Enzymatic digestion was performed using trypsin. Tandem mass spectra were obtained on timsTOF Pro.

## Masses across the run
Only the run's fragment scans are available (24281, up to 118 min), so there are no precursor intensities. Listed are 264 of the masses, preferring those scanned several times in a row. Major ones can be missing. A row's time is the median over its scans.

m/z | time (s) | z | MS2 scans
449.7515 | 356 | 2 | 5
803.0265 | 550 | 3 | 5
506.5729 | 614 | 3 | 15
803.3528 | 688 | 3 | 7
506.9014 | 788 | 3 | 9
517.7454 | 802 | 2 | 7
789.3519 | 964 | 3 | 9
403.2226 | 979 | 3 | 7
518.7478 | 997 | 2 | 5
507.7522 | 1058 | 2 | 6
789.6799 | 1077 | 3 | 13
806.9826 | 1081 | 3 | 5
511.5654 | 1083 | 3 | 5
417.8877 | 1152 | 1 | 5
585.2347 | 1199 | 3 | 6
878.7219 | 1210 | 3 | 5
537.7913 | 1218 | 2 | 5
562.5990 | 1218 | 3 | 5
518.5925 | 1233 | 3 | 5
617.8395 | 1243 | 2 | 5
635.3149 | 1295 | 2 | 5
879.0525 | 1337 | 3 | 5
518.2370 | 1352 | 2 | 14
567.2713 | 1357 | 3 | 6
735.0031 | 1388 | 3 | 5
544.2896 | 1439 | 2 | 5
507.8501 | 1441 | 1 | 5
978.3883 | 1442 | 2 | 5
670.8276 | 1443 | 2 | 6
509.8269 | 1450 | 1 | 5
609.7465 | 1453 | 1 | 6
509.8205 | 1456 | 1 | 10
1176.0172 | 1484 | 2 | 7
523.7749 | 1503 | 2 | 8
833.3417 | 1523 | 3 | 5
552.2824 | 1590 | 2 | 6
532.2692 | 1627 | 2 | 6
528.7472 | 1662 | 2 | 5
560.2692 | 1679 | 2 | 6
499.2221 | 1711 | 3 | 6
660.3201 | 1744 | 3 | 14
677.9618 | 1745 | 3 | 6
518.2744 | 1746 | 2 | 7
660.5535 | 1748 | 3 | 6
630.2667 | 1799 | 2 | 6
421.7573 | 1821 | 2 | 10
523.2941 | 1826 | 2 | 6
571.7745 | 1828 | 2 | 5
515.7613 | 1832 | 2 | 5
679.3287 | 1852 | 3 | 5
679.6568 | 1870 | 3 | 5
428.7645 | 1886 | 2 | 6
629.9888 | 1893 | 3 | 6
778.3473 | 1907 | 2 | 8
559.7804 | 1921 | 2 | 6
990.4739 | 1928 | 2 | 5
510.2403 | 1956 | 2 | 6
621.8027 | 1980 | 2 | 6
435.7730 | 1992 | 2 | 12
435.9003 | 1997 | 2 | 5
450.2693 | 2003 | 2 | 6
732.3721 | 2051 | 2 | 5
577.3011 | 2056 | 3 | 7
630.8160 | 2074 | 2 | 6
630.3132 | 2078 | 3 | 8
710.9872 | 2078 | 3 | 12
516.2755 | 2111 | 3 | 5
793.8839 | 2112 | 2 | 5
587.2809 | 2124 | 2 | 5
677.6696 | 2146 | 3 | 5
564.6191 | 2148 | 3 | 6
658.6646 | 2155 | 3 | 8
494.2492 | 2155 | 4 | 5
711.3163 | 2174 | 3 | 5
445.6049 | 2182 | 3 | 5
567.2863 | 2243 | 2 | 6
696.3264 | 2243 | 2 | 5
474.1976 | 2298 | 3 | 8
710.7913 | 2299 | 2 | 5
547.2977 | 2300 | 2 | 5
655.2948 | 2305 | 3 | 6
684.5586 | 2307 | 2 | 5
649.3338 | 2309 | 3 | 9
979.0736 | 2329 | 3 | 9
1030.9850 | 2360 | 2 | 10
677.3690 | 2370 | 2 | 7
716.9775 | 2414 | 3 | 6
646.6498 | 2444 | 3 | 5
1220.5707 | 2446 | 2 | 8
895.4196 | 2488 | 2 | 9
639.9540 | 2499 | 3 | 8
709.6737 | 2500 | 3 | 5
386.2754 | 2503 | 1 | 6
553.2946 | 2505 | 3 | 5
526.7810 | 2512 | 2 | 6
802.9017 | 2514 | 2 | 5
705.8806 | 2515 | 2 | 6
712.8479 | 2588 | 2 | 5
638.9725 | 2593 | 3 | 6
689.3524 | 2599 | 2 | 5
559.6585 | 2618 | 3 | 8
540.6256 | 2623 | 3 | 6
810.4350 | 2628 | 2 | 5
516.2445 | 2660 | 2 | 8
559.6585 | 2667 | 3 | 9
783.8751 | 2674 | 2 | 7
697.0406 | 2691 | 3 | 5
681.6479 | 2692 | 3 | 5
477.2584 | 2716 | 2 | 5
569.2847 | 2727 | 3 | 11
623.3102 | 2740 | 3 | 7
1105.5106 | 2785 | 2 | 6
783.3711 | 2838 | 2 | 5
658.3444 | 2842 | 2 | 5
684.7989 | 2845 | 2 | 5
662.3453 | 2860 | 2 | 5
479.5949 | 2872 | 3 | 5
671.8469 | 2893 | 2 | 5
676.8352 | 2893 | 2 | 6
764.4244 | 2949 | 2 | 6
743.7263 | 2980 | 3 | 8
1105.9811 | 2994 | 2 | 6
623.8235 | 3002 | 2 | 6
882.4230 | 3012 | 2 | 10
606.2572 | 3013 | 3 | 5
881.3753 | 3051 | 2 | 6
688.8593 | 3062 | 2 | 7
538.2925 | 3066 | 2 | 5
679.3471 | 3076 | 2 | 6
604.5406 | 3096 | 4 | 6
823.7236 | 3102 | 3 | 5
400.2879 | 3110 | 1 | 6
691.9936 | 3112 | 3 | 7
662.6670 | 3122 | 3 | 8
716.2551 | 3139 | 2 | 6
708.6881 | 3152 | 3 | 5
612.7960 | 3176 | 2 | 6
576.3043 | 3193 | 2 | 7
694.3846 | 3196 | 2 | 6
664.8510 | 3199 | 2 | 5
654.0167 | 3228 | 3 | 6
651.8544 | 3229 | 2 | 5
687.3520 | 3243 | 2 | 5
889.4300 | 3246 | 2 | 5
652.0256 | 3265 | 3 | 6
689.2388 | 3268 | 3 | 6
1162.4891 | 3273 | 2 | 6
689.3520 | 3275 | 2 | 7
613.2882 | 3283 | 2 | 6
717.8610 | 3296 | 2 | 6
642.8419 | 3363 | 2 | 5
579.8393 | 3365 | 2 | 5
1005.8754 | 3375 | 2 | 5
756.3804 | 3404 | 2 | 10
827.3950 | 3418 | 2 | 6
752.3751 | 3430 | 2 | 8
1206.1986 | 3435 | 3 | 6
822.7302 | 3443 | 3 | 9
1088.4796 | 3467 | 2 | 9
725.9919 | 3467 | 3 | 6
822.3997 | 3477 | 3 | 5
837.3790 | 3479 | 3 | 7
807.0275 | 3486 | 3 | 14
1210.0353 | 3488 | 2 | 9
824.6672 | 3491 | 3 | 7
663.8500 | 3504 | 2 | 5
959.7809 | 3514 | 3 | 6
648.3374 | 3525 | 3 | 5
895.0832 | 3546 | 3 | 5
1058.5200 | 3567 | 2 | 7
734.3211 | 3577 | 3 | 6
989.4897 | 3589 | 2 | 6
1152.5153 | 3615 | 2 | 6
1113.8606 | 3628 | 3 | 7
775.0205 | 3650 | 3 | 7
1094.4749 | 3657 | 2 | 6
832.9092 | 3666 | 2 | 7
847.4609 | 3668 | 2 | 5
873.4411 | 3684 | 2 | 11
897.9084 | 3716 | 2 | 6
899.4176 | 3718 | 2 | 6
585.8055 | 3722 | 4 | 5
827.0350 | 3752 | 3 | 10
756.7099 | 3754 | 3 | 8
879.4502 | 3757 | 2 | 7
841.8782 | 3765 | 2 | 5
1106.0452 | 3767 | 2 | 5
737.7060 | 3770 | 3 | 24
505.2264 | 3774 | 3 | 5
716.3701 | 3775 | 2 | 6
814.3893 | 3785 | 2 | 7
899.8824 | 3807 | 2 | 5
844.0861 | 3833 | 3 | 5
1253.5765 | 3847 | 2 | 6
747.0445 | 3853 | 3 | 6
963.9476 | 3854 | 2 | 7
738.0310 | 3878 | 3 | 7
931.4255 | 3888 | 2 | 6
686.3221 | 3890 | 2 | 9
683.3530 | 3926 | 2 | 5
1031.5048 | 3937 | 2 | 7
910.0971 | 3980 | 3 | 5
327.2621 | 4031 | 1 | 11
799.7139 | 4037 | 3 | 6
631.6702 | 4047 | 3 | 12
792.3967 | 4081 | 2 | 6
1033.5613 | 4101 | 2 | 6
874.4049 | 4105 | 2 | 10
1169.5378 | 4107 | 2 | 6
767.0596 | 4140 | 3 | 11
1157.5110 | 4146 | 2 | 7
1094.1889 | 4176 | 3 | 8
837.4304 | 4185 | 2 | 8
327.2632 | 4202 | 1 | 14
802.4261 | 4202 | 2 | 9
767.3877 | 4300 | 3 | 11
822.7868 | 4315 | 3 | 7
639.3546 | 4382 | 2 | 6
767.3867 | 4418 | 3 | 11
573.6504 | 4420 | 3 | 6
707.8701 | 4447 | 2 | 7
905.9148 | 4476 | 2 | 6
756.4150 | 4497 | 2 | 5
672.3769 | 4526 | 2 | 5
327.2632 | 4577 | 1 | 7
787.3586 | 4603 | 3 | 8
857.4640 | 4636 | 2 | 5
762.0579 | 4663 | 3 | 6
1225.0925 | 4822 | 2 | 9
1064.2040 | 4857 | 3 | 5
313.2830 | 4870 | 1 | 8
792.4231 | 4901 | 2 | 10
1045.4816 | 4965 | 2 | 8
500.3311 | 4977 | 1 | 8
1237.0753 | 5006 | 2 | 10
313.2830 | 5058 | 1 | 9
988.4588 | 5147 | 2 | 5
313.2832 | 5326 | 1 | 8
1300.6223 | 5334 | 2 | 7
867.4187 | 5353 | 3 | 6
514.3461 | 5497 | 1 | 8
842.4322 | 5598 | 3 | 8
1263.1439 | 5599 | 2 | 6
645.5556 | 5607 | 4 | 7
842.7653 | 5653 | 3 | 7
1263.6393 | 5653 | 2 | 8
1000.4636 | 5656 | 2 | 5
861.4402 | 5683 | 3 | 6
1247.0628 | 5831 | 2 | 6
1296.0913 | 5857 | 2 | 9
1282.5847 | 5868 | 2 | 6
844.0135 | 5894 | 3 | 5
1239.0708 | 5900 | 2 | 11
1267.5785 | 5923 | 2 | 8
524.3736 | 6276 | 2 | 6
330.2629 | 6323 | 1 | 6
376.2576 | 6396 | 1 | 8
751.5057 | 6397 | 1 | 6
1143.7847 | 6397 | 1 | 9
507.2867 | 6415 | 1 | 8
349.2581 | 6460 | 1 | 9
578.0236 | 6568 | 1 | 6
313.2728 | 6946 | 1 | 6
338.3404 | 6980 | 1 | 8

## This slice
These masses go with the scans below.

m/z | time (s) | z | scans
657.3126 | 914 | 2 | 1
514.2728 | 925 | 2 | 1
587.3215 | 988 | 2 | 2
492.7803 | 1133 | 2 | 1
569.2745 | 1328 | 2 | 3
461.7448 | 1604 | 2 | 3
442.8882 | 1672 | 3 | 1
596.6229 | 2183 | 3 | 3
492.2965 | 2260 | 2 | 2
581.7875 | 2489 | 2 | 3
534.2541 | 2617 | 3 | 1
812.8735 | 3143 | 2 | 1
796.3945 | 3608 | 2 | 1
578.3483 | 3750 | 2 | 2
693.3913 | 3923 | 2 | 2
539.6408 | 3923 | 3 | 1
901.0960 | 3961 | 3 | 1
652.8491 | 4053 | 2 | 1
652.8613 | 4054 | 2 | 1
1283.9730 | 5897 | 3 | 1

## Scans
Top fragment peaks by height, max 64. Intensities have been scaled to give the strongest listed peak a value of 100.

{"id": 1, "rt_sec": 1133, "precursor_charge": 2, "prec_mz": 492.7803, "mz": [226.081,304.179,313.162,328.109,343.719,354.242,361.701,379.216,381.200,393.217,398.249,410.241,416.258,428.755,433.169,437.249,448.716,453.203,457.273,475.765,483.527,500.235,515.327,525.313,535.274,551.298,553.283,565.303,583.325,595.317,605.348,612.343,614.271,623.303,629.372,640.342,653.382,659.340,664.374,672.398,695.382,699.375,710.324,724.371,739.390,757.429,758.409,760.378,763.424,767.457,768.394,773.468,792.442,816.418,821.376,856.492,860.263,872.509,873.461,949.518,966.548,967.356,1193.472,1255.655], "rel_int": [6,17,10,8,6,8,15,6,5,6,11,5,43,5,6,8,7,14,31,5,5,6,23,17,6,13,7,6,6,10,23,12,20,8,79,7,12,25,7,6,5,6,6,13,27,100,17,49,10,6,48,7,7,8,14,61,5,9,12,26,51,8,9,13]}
Putative peptide: QVQNVLQR
Posterior probability: 99%
Matched peaks: y6(2+) (379.22), y3-H2O (398.25), y3 (416.26), y7(2+) (428.76), b4-NH3 (453.20), y4 (515.33), b5-H2O (551.30), y5-NH3 (612.34), y5 (629.37), b6-H2O (664.37), y6 (757.43), b7-H2O (792.44), y7 (856.49)

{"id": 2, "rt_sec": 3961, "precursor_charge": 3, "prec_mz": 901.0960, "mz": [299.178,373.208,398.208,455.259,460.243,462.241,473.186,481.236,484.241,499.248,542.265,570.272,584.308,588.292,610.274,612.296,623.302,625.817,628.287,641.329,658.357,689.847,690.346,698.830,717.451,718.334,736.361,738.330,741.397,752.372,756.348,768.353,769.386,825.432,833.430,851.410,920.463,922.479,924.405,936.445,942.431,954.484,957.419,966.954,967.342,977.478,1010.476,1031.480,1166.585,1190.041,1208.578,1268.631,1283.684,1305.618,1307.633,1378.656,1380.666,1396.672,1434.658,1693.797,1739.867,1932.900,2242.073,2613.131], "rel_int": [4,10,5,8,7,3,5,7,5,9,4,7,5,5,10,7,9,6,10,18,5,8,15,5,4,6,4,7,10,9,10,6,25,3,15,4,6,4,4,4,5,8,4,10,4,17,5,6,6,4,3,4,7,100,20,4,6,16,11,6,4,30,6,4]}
Putative peptide: DPQGAC[Carbamidomethyl]FYPATILTNVTPDM[Oxidation]AVFR as its M+1 isotope
Posterior probability: 20%
Competing matches: HWIDQNAPVYLQVAQDAKDNYGR - 10%; DPQGAC[Carbamidomethyl]FYPATILTN[Deamidated]VTPDM[Oxidation]AVFR - 10%
Matched peaks, assuming the first: y12-CH4SO(2+) (658.36), y12(2+) (690.35), y7 (851.41), y17-NH3(2+) (954.48), b13 (1434.66)

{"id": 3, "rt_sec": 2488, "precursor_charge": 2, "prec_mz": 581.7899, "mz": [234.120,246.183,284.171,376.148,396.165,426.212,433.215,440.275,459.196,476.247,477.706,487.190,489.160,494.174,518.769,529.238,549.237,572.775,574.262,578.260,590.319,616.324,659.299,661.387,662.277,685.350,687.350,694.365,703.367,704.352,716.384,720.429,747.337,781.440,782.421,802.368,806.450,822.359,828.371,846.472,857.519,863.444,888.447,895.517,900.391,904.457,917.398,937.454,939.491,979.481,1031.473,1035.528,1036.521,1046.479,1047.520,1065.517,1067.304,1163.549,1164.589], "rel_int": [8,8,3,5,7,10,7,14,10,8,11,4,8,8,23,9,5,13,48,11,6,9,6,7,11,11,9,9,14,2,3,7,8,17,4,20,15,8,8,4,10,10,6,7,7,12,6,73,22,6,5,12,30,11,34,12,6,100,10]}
Putative peptide: PQSFNLDDVK
Posterior probability: 99%
Matched peaks: y2 (246.18), prec-H2O(2+) (572.78), b5 (574.26), y6-H2O (685.35), b6 (687.35), y6 (703.37), b7 (802.37), b8-NH3 (900.39), b8 (917.40), y8 (937.45), y9-H2O (1047.52), y9 (1065.52)

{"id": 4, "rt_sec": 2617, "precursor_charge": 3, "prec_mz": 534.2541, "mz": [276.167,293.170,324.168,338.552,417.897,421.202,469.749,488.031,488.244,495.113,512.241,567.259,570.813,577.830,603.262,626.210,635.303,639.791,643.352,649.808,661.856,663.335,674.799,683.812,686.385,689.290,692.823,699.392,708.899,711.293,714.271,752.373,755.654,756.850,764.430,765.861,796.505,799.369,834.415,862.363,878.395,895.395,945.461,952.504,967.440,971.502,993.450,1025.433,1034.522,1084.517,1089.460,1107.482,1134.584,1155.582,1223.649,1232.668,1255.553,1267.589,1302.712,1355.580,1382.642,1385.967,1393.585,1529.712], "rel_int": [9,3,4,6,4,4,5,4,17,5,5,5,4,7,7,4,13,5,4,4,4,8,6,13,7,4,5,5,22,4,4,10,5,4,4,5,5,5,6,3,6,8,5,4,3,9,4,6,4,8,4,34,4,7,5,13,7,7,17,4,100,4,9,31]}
Putative peptide: AFNDSQRFFPDTR
Posterior probability: 98%
Matched peaks: y2 (276.17), y7(2+) (469.75), y4 (488.24), y5 (635.30), y12-NH3(2+) (756.85), y11 (1382.64), y12 (1529.71)

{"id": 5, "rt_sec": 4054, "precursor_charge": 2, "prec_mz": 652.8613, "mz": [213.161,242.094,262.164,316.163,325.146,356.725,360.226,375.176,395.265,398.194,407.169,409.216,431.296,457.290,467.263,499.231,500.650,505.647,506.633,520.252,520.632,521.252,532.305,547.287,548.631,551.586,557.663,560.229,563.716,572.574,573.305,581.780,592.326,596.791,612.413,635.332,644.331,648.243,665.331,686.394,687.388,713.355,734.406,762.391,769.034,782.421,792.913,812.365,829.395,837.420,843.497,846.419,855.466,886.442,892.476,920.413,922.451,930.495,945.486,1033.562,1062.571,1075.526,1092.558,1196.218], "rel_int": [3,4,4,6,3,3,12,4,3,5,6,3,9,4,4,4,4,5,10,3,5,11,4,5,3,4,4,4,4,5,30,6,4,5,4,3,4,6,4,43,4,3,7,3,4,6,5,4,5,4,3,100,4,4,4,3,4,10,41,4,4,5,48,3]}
Putative peptide: LVFVC[Carbamidomethyl]LGNINR
Posterior probability: 99%
Matched peaks: b2 (213.16), b3 (360.23), internal FVC[Carbamidomethyl] (407.17), internal FVC[Carbamidomethyl]L (520.25), y5 (573.31), y6 (686.39), y7-NH3 (829.40), y7 (846.42), b8-NH3 (886.44), y8 (945.49), y9-NH3 (1075.53), y9 (1092.56)

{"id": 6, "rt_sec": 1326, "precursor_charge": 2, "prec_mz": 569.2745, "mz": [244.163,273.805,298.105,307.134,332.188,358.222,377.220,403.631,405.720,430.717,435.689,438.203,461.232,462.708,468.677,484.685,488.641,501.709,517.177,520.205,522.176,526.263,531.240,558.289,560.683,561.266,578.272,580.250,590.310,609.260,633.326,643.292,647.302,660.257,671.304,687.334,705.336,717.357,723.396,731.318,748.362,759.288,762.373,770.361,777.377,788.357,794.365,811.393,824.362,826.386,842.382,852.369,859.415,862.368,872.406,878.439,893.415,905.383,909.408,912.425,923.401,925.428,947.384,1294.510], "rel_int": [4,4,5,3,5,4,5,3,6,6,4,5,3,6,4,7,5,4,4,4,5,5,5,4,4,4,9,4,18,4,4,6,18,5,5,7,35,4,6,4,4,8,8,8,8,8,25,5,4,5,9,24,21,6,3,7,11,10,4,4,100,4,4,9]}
Putative peptide: no confident match

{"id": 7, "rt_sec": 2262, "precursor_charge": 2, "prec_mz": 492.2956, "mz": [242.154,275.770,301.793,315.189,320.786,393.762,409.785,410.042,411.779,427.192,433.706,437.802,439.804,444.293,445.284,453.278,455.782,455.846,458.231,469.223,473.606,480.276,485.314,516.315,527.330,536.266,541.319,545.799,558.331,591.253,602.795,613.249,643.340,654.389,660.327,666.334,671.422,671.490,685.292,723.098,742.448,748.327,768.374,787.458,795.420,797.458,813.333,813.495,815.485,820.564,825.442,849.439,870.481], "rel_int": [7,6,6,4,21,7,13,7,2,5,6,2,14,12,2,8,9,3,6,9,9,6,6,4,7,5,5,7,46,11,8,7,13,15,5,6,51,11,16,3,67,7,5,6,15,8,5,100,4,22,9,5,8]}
Putative peptide: AVAAINGVIR
Posterior probability: 99%
Matched peaks: b3 (242.15), y4 (444.29), y5-NH3 (541.32), y5 (558.33), y6-NH3 (654.39), y6 (671.42), y7 (742.45), y8 (813.50)

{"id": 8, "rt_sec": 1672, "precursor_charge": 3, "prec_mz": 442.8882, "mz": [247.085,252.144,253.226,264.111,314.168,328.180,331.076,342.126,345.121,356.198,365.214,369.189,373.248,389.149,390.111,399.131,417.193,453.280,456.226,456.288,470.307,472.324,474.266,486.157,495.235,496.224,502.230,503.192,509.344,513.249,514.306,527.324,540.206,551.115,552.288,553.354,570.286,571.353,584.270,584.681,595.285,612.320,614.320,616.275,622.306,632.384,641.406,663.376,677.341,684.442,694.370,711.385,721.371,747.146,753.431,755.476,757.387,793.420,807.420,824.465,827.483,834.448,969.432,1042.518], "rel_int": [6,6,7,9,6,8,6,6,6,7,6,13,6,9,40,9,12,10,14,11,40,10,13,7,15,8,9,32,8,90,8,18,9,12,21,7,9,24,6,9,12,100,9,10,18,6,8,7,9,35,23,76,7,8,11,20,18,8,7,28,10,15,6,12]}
Putative peptide: NC[Carbamidomethyl]DLIVVGSHGR
Posterior probability: 99%
Matched peaks: a2 (247.09), y7(2+) (356.20), internal C[Carbamidomethyl]DL (389.15), b3 (390.11), y4 (456.23), b4-NH3 (486.16), y5-H2O (495.24), y5-NH3 (496.22), internal C[Carbamidomethyl]DLI (502.23), b4 (503.19), y5 (513.25), y6-NH3 (595.29), y6 (612.32), b5 (616.28), y7-NH3 (694.37), y7 (711.39), y8 (824.47)

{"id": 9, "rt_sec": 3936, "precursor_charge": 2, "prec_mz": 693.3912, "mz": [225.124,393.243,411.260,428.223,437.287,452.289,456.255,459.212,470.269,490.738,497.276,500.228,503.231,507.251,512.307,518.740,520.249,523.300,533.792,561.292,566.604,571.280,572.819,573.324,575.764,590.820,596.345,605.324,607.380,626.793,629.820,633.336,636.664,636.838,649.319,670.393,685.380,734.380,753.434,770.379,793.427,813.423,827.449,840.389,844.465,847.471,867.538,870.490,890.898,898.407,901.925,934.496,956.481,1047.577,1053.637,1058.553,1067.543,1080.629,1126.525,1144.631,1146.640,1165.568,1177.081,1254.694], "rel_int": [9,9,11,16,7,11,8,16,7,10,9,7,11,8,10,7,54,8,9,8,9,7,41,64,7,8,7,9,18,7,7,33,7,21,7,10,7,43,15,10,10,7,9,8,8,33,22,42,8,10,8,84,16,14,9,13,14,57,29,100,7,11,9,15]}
Putative peptide: LQPLSLTIPM[Oxidation]TR
Posterior probability: 99%
Matched peaks: b2-NH3 (225.12), internal PLSL (411.26), b4 (452.29), y4-CH4SO (456.26), y4-NH3 (503.23), internal PLSLT (512.31), y4 (520.25), y10(2+) (572.82), y5 (633.34), y6 (734.38), y7 (847.47), y8 (934.50), y9 (1047.58), y10-CH4SO (1080.63), y10 (1144.63)

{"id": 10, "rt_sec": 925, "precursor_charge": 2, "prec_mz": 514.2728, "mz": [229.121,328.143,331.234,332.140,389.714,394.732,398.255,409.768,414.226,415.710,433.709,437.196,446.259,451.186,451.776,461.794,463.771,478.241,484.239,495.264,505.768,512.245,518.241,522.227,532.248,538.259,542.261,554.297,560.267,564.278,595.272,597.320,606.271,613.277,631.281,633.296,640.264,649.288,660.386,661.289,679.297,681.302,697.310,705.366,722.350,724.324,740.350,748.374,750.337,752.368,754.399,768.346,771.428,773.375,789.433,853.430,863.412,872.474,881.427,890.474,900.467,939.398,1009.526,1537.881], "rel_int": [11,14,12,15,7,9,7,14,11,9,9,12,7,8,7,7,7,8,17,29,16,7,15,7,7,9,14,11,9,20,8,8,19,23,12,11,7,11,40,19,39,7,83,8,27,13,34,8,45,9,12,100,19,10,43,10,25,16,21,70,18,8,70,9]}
Putative peptide: HTETLDAIK
Posterior probability: 99%
Matched peaks: y3 (331.23), internal TET (332.14), y4 (446.26), b4-H2O (451.19), b5-H2O (564.28), y6 (660.39), b6-H2O (679.30), b6 (697.31), a7 (740.35), b7-H2O (750.34), b7 (768.35), y7-H2O (771.43), y7 (789.43), a8 (853.43), b8-H2O (863.41), y8-H2O (872.47), b8 (881.43), y8 (890.47)

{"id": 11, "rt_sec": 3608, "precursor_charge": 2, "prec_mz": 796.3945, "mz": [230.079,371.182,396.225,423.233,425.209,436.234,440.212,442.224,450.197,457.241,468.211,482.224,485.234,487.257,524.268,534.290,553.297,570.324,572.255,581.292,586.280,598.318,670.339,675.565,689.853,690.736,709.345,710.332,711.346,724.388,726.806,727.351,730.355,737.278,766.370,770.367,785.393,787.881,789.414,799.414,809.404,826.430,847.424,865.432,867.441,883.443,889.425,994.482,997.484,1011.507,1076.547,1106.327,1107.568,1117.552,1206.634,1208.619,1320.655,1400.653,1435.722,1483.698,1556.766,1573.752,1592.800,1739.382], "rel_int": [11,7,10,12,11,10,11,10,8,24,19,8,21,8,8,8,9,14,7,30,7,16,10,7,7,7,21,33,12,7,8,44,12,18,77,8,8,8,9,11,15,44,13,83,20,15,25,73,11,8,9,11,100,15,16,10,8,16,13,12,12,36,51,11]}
Putative peptide: GVDNVLEVGGAGTFEK
Posterior probability: 99%
Matched peaks: a5 (457.24), b5-NH3 (468.21), b5 (485.23), y4 (524.27), a6 (570.32), y5 (581.29), b6 (598.32), y7 (709.35), b7-NH3 (710.33), b7 (727.35), y8 (766.37), prec-NH3(2+) (787.88), b8-NH3 (809.40), b8 (826.43), y9-H2O (847.42), y9 (865.43), b9 (883.44), y10 (994.48), b11 (1011.51), y11 (1107.57), y12 (1206.63), y13 (1320.66), y14 (1435.72)

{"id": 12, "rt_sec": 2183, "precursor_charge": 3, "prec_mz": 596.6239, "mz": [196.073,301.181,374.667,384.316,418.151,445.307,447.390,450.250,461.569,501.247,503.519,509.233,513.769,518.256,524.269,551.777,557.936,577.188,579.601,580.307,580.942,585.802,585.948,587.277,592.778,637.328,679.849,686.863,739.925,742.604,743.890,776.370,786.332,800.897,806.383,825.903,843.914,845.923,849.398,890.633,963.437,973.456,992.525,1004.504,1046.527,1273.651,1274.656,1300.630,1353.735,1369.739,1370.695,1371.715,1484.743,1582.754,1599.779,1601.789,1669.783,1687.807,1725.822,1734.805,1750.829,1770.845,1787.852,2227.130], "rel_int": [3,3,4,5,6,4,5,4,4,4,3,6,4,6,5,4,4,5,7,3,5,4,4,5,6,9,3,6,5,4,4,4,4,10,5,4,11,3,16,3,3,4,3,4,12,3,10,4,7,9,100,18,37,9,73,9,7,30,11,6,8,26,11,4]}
Putative peptide: TSDNPNIGRFVGNDGPK
Posterior probability: 99%
Matched peaks: y3 (301.18), b4 (418.15), y11(2+) (580.31), y6 (587.28), b11-NH3(2+) (592.78), y12(2+) (637.33), y16(2+) (843.91), y10 (1046.53), y12 (1273.65), y13 (1370.70), y14 (1484.74), y15-NH3 (1582.75), y15 (1599.78), y16-NH3 (1669.78), prec (1787.85)

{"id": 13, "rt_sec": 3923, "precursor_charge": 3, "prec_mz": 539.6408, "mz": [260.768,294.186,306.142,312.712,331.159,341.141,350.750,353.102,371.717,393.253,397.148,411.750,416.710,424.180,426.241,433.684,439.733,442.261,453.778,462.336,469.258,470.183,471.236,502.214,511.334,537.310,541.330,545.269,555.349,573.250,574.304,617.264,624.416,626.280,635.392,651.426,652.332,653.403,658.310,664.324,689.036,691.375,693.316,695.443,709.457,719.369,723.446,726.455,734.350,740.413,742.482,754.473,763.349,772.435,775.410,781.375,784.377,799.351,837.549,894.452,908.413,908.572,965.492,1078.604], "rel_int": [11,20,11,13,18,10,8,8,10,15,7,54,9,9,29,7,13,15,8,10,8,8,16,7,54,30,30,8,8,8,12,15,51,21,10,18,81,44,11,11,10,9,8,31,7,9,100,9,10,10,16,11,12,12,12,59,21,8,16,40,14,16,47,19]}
Putative peptide: TRPAILALEDGSVFK
Posterior probability: 99%
Matched peaks: y2 (294.19), y3 (393.25), b4 (426.24), y5 (537.31), b6-NH3 (635.39), y6 (652.33), b7 (723.45), y7-H2O (763.35), y7 (781.38), y8 (894.45), y9 (965.49)

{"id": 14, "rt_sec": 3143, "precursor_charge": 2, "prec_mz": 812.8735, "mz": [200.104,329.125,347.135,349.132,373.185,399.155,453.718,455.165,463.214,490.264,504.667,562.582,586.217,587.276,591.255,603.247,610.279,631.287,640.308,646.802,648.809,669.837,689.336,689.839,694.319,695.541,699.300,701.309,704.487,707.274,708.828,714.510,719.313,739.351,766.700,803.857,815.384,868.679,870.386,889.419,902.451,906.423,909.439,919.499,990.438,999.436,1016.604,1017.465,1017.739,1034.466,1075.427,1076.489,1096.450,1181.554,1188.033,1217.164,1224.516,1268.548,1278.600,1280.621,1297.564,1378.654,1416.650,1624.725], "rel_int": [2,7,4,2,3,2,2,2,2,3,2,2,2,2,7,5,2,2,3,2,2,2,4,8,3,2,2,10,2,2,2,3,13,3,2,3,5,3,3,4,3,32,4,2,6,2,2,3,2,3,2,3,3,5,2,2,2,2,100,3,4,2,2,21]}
Putative peptide: C[Carbamidomethyl]SVPFQPAQFGSDGK
Posterior probability: 99%
Matched peaks: b3-H2O (329.13), b3 (347.14), internal PFQ (373.19), y9(2+) (453.72), y5 (463.21), b5 (591.26), y6 (610.28), y12-NH3(2+) (631.29), y13(2+) (689.34), b6-H2O (701.31), b6 (719.31), prec-H2O(2+) (803.86), b8-NH3 (870.39), y9 (906.42), y10-NH3 (1017.47), y11 (1181.55), y12 (1278.60), prec (1624.73)

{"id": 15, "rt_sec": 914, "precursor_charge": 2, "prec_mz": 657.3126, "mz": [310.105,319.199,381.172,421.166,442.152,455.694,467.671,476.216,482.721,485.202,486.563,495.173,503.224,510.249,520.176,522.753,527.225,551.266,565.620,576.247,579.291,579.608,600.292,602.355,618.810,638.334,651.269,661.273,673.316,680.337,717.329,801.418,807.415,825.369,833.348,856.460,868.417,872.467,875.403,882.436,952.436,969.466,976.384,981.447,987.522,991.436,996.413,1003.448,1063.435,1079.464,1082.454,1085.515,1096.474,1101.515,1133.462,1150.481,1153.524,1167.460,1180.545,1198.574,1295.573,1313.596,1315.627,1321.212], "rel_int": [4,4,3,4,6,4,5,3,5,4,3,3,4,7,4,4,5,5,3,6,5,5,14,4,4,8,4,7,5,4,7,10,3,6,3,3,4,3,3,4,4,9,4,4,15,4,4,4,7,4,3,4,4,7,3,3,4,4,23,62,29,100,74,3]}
Putative peptide: DPDNAYRYTAK
Posterior probability: 98%
Matched peaks: b3-H2O (310.11), y3 (319.20), b4 (442.15), b5-H2O (495.17), y9(2+) (551.27), internal PDNAYR (717.33), y6 (801.42), y7 (872.47), y8-NH3 (969.47), b9-NH3 (1079.46), b9 (1096.47), y9 (1101.52), b10-NH3 (1150.48), y10-H2O (1180.55), y10 (1198.57), prec (1313.60)

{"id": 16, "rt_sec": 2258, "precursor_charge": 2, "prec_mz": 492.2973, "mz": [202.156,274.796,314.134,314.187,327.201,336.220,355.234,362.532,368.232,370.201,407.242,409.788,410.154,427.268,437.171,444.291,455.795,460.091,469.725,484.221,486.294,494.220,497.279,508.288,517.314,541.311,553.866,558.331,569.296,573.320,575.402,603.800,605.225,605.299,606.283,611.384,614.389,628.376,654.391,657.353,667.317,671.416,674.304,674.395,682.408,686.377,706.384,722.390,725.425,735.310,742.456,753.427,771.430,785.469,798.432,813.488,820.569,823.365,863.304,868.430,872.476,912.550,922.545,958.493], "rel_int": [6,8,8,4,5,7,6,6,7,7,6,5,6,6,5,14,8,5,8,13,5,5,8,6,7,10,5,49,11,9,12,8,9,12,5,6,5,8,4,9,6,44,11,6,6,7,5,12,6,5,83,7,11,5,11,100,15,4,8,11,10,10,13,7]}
Same precursor as scan 7 and at about the same time. Shared peaks include scan 7's y4, y5, y6, y7 and y8.
Putative peptide: AVAAINGVIR
Posterior probability: 99%
Matched peaks: internal VAAI (355.23), y8(2+) (407.24), y4-NH3 (427.27), y4 (444.29), y5-NH3 (541.31), y5 (558.33), y6-NH3 (654.39), y6 (671.42), y7-NH3 (725.43), y7 (742.46), y8 (813.49), y9 (912.55)

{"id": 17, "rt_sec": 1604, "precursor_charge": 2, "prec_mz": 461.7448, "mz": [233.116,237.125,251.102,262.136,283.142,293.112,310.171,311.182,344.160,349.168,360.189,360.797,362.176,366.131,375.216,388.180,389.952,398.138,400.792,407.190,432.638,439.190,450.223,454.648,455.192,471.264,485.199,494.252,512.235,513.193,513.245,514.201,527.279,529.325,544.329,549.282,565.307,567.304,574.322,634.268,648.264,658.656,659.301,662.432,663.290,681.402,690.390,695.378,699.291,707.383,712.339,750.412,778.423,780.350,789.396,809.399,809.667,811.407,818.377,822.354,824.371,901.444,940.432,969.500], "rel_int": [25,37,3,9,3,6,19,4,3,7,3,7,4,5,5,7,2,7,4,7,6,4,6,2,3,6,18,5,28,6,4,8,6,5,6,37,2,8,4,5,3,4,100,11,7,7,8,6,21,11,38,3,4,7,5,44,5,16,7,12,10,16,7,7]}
Putative peptide: IPYVTSDK
Posterior probability: 99%
Matched peaks: y2 (262.14), y3 (349.17), internal PYV (360.19), y4 (450.22), y5 (549.28), b5 (574.32), internal PYVTSD (663.29), y6 (712.34), y7 (809.40)

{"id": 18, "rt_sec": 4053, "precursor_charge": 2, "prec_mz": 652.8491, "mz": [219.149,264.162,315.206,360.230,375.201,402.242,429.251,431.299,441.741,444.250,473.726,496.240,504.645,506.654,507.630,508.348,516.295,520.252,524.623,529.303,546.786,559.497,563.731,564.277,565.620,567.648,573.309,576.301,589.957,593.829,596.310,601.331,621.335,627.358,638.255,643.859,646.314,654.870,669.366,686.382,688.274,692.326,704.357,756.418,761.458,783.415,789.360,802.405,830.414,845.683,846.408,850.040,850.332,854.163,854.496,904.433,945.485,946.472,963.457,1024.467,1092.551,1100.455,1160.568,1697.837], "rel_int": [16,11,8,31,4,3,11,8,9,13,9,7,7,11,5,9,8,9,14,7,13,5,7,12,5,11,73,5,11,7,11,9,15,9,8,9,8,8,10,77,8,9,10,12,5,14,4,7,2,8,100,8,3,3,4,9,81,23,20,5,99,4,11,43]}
Same precursor as scan 5 and at about the same time. Recurring here: scan 5's b3, y5, y6, y7, y8 and y9.
Putative peptide: LVFVC[Carbamidomethyl]LGNINR
Posterior probability: 90%
Matched peaks: b3 (360.23), y3 (402.24), y4 (516.30), internal FVC[Carbamidomethyl]L (520.25), y9(2+) (546.79), y5 (573.31), y10(2+) (596.31), prec-H2O(2+) (643.86), y6-NH3 (669.37), y6 (686.38), y7 (846.41), y8 (945.49), y9 (1092.55)

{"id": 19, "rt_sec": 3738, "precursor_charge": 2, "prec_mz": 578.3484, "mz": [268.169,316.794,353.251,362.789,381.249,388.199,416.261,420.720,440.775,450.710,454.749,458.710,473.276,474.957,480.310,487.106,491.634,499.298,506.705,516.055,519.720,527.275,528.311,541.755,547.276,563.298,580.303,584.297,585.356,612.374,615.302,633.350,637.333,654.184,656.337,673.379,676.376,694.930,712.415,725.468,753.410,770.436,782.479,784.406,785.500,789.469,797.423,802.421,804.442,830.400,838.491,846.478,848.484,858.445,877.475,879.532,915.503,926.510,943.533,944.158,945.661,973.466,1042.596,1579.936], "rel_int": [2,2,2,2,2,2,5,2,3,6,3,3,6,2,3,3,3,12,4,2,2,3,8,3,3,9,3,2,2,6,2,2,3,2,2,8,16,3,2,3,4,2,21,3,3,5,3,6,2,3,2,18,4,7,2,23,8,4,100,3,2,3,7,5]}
Putative peptide: IVPGLLM[Oxidation]GALR
Posterior probability: 99%
Matched peaks: internal PGLL (381.25), y4 (416.26), b5 (480.31), y5-CH4SO (499.30), y5 (563.30), y6-CH4SO (612.37), y6 (676.38), y8-CH4SO (782.48), y7 (789.47), y8 (846.48), y9-CH4SO (879.53), y9-NH3 (926.51), y9 (943.53), y10 (1042.60)

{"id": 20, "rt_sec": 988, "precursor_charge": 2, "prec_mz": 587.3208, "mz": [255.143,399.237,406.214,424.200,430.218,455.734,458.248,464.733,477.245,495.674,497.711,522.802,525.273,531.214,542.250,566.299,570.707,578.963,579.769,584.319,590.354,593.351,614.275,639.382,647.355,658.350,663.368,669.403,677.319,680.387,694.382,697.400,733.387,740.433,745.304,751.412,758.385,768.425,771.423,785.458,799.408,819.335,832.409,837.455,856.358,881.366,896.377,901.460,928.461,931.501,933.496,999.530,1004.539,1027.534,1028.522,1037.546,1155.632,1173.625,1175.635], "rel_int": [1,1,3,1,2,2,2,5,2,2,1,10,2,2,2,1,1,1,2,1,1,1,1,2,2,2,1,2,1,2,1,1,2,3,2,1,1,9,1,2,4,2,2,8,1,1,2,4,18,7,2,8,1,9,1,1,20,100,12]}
Putative peptide: EIRQGIAC[Carbamidomethyl]VK
Posterior probability: 99%
Matched peaks: b3 (399.24), y3 (406.21), b8-H2O(2+) (455.73), b8(2+) (464.73), y4 (477.25), y9(2+) (522.80), b5-H2O (566.30), b5 (584.32), y6 (647.36), a6 (669.40), b6 (697.40), b7-NH3 (751.41), y7-NH3 (758.39), b7 (768.43), b8 (928.46), y8 (931.50), b9 (1027.53)

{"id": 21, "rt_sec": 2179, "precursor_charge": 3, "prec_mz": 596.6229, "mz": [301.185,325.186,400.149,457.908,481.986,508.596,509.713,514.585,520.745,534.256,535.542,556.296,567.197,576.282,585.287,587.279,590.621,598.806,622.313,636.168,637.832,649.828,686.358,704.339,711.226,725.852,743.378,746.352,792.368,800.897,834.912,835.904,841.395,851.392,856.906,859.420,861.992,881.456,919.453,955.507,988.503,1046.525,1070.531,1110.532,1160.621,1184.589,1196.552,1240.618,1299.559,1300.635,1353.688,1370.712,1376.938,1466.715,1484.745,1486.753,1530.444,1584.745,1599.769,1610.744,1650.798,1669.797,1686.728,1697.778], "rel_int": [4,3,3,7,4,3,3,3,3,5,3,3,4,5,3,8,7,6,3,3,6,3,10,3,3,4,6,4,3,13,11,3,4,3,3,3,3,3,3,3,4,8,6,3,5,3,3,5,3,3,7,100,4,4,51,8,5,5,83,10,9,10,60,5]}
Same precursor as scan 12 and at about the same time. Shared peaks include scan 12's y3, y6, y10, y13, y14 and y15.
Putative peptide: TSDNPNIGRFVGNDGPK
Posterior probability: 90%
Matched peaks: y3 (301.19), internal PNI (325.19), b4-H2O (400.15), y6 (587.28), prec-H2O(3+) (590.62), y7 (686.36), y16-H2O(2+) (834.91), y10 (1046.53), b11-NH3 (1184.59), b12-H2O (1240.62), y13-NH3 (1353.69), y13 (1370.71), y14-H2O (1466.72), y14 (1484.75), y15 (1599.77), y16-NH3 (1669.80)

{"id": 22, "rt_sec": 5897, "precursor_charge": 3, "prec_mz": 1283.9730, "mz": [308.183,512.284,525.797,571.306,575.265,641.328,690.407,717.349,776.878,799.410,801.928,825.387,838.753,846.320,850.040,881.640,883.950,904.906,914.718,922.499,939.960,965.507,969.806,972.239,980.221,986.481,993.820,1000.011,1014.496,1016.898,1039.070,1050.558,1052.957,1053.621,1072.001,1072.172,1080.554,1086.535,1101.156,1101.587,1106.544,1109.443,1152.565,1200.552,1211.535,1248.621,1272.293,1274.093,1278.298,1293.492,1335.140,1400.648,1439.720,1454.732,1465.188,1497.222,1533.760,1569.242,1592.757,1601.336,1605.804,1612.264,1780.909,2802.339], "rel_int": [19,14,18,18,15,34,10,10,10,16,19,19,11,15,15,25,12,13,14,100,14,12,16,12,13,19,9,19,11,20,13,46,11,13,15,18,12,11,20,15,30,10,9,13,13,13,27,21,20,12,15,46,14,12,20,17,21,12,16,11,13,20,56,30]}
Putative peptide: VSLGDVGSAAQANNAVLAAAFAN[Deamidated]GGDETNLQPAIEFFAK
Posterior probability: 40%
Competing matches: VSLGDVGSAAQANNAVLAAAFANGGDETNLQPAIEFFAK as its M+1 isotope - 15%; VSLGDVGSAAQANNAVLAAAFANGGDETN[Deamidated]LQPAIEFFAK - 5%
Matched peaks, assuming the first: y4 (512.28), b6 (571.31), y5 (641.33), y8 (922.50), y9 (1050.56), b13-H2O (1152.57), prec-NH3(3+) (1278.30), y29(2+) (1497.22), b20 (1780.91)

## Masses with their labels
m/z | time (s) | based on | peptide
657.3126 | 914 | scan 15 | DPDNAYRYTAK
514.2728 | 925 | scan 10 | HTETLDAIK
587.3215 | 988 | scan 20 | EIRQGIAC[Carbamidomethyl]VK
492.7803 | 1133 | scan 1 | QVQNVLQR
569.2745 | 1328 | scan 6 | unlabelled
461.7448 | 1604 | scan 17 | IPYVTSDK
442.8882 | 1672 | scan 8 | NC[Carbamidomethyl]DLIVVGSHGR
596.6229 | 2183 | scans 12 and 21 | TSDNPNIGRFVGNDGPK
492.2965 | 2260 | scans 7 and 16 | AVAAINGVIR
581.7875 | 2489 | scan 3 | PQSFNLDDVK
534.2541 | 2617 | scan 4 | AFNDSQRFFPDTR
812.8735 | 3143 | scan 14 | C[Carbamidomethyl]SVPFQPAQFGSDGK
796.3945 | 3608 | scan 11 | GVDNVLEVGGAGTFEK
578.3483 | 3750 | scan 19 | IVPGLLM[Oxidation]GALR
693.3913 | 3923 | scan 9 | LQPLSLTIPM[Oxidation]TR
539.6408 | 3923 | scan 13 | TRPAILALEDGSVFK
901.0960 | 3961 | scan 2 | DPQGAC[Carbamidomethyl]FYPATILTNVTPDM[Oxidation]AVFR as its M+1 isotope (only a guess)
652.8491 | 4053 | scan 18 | LVFVC[Carbamidomethyl]LGNINR
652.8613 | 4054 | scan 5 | LVFVC[Carbamidomethyl]LGNINR
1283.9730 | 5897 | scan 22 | VSLGDVGSAAQANNAVLAAAFAN[Deamidated]GGDETNLQPAIEFFAK (only a guess)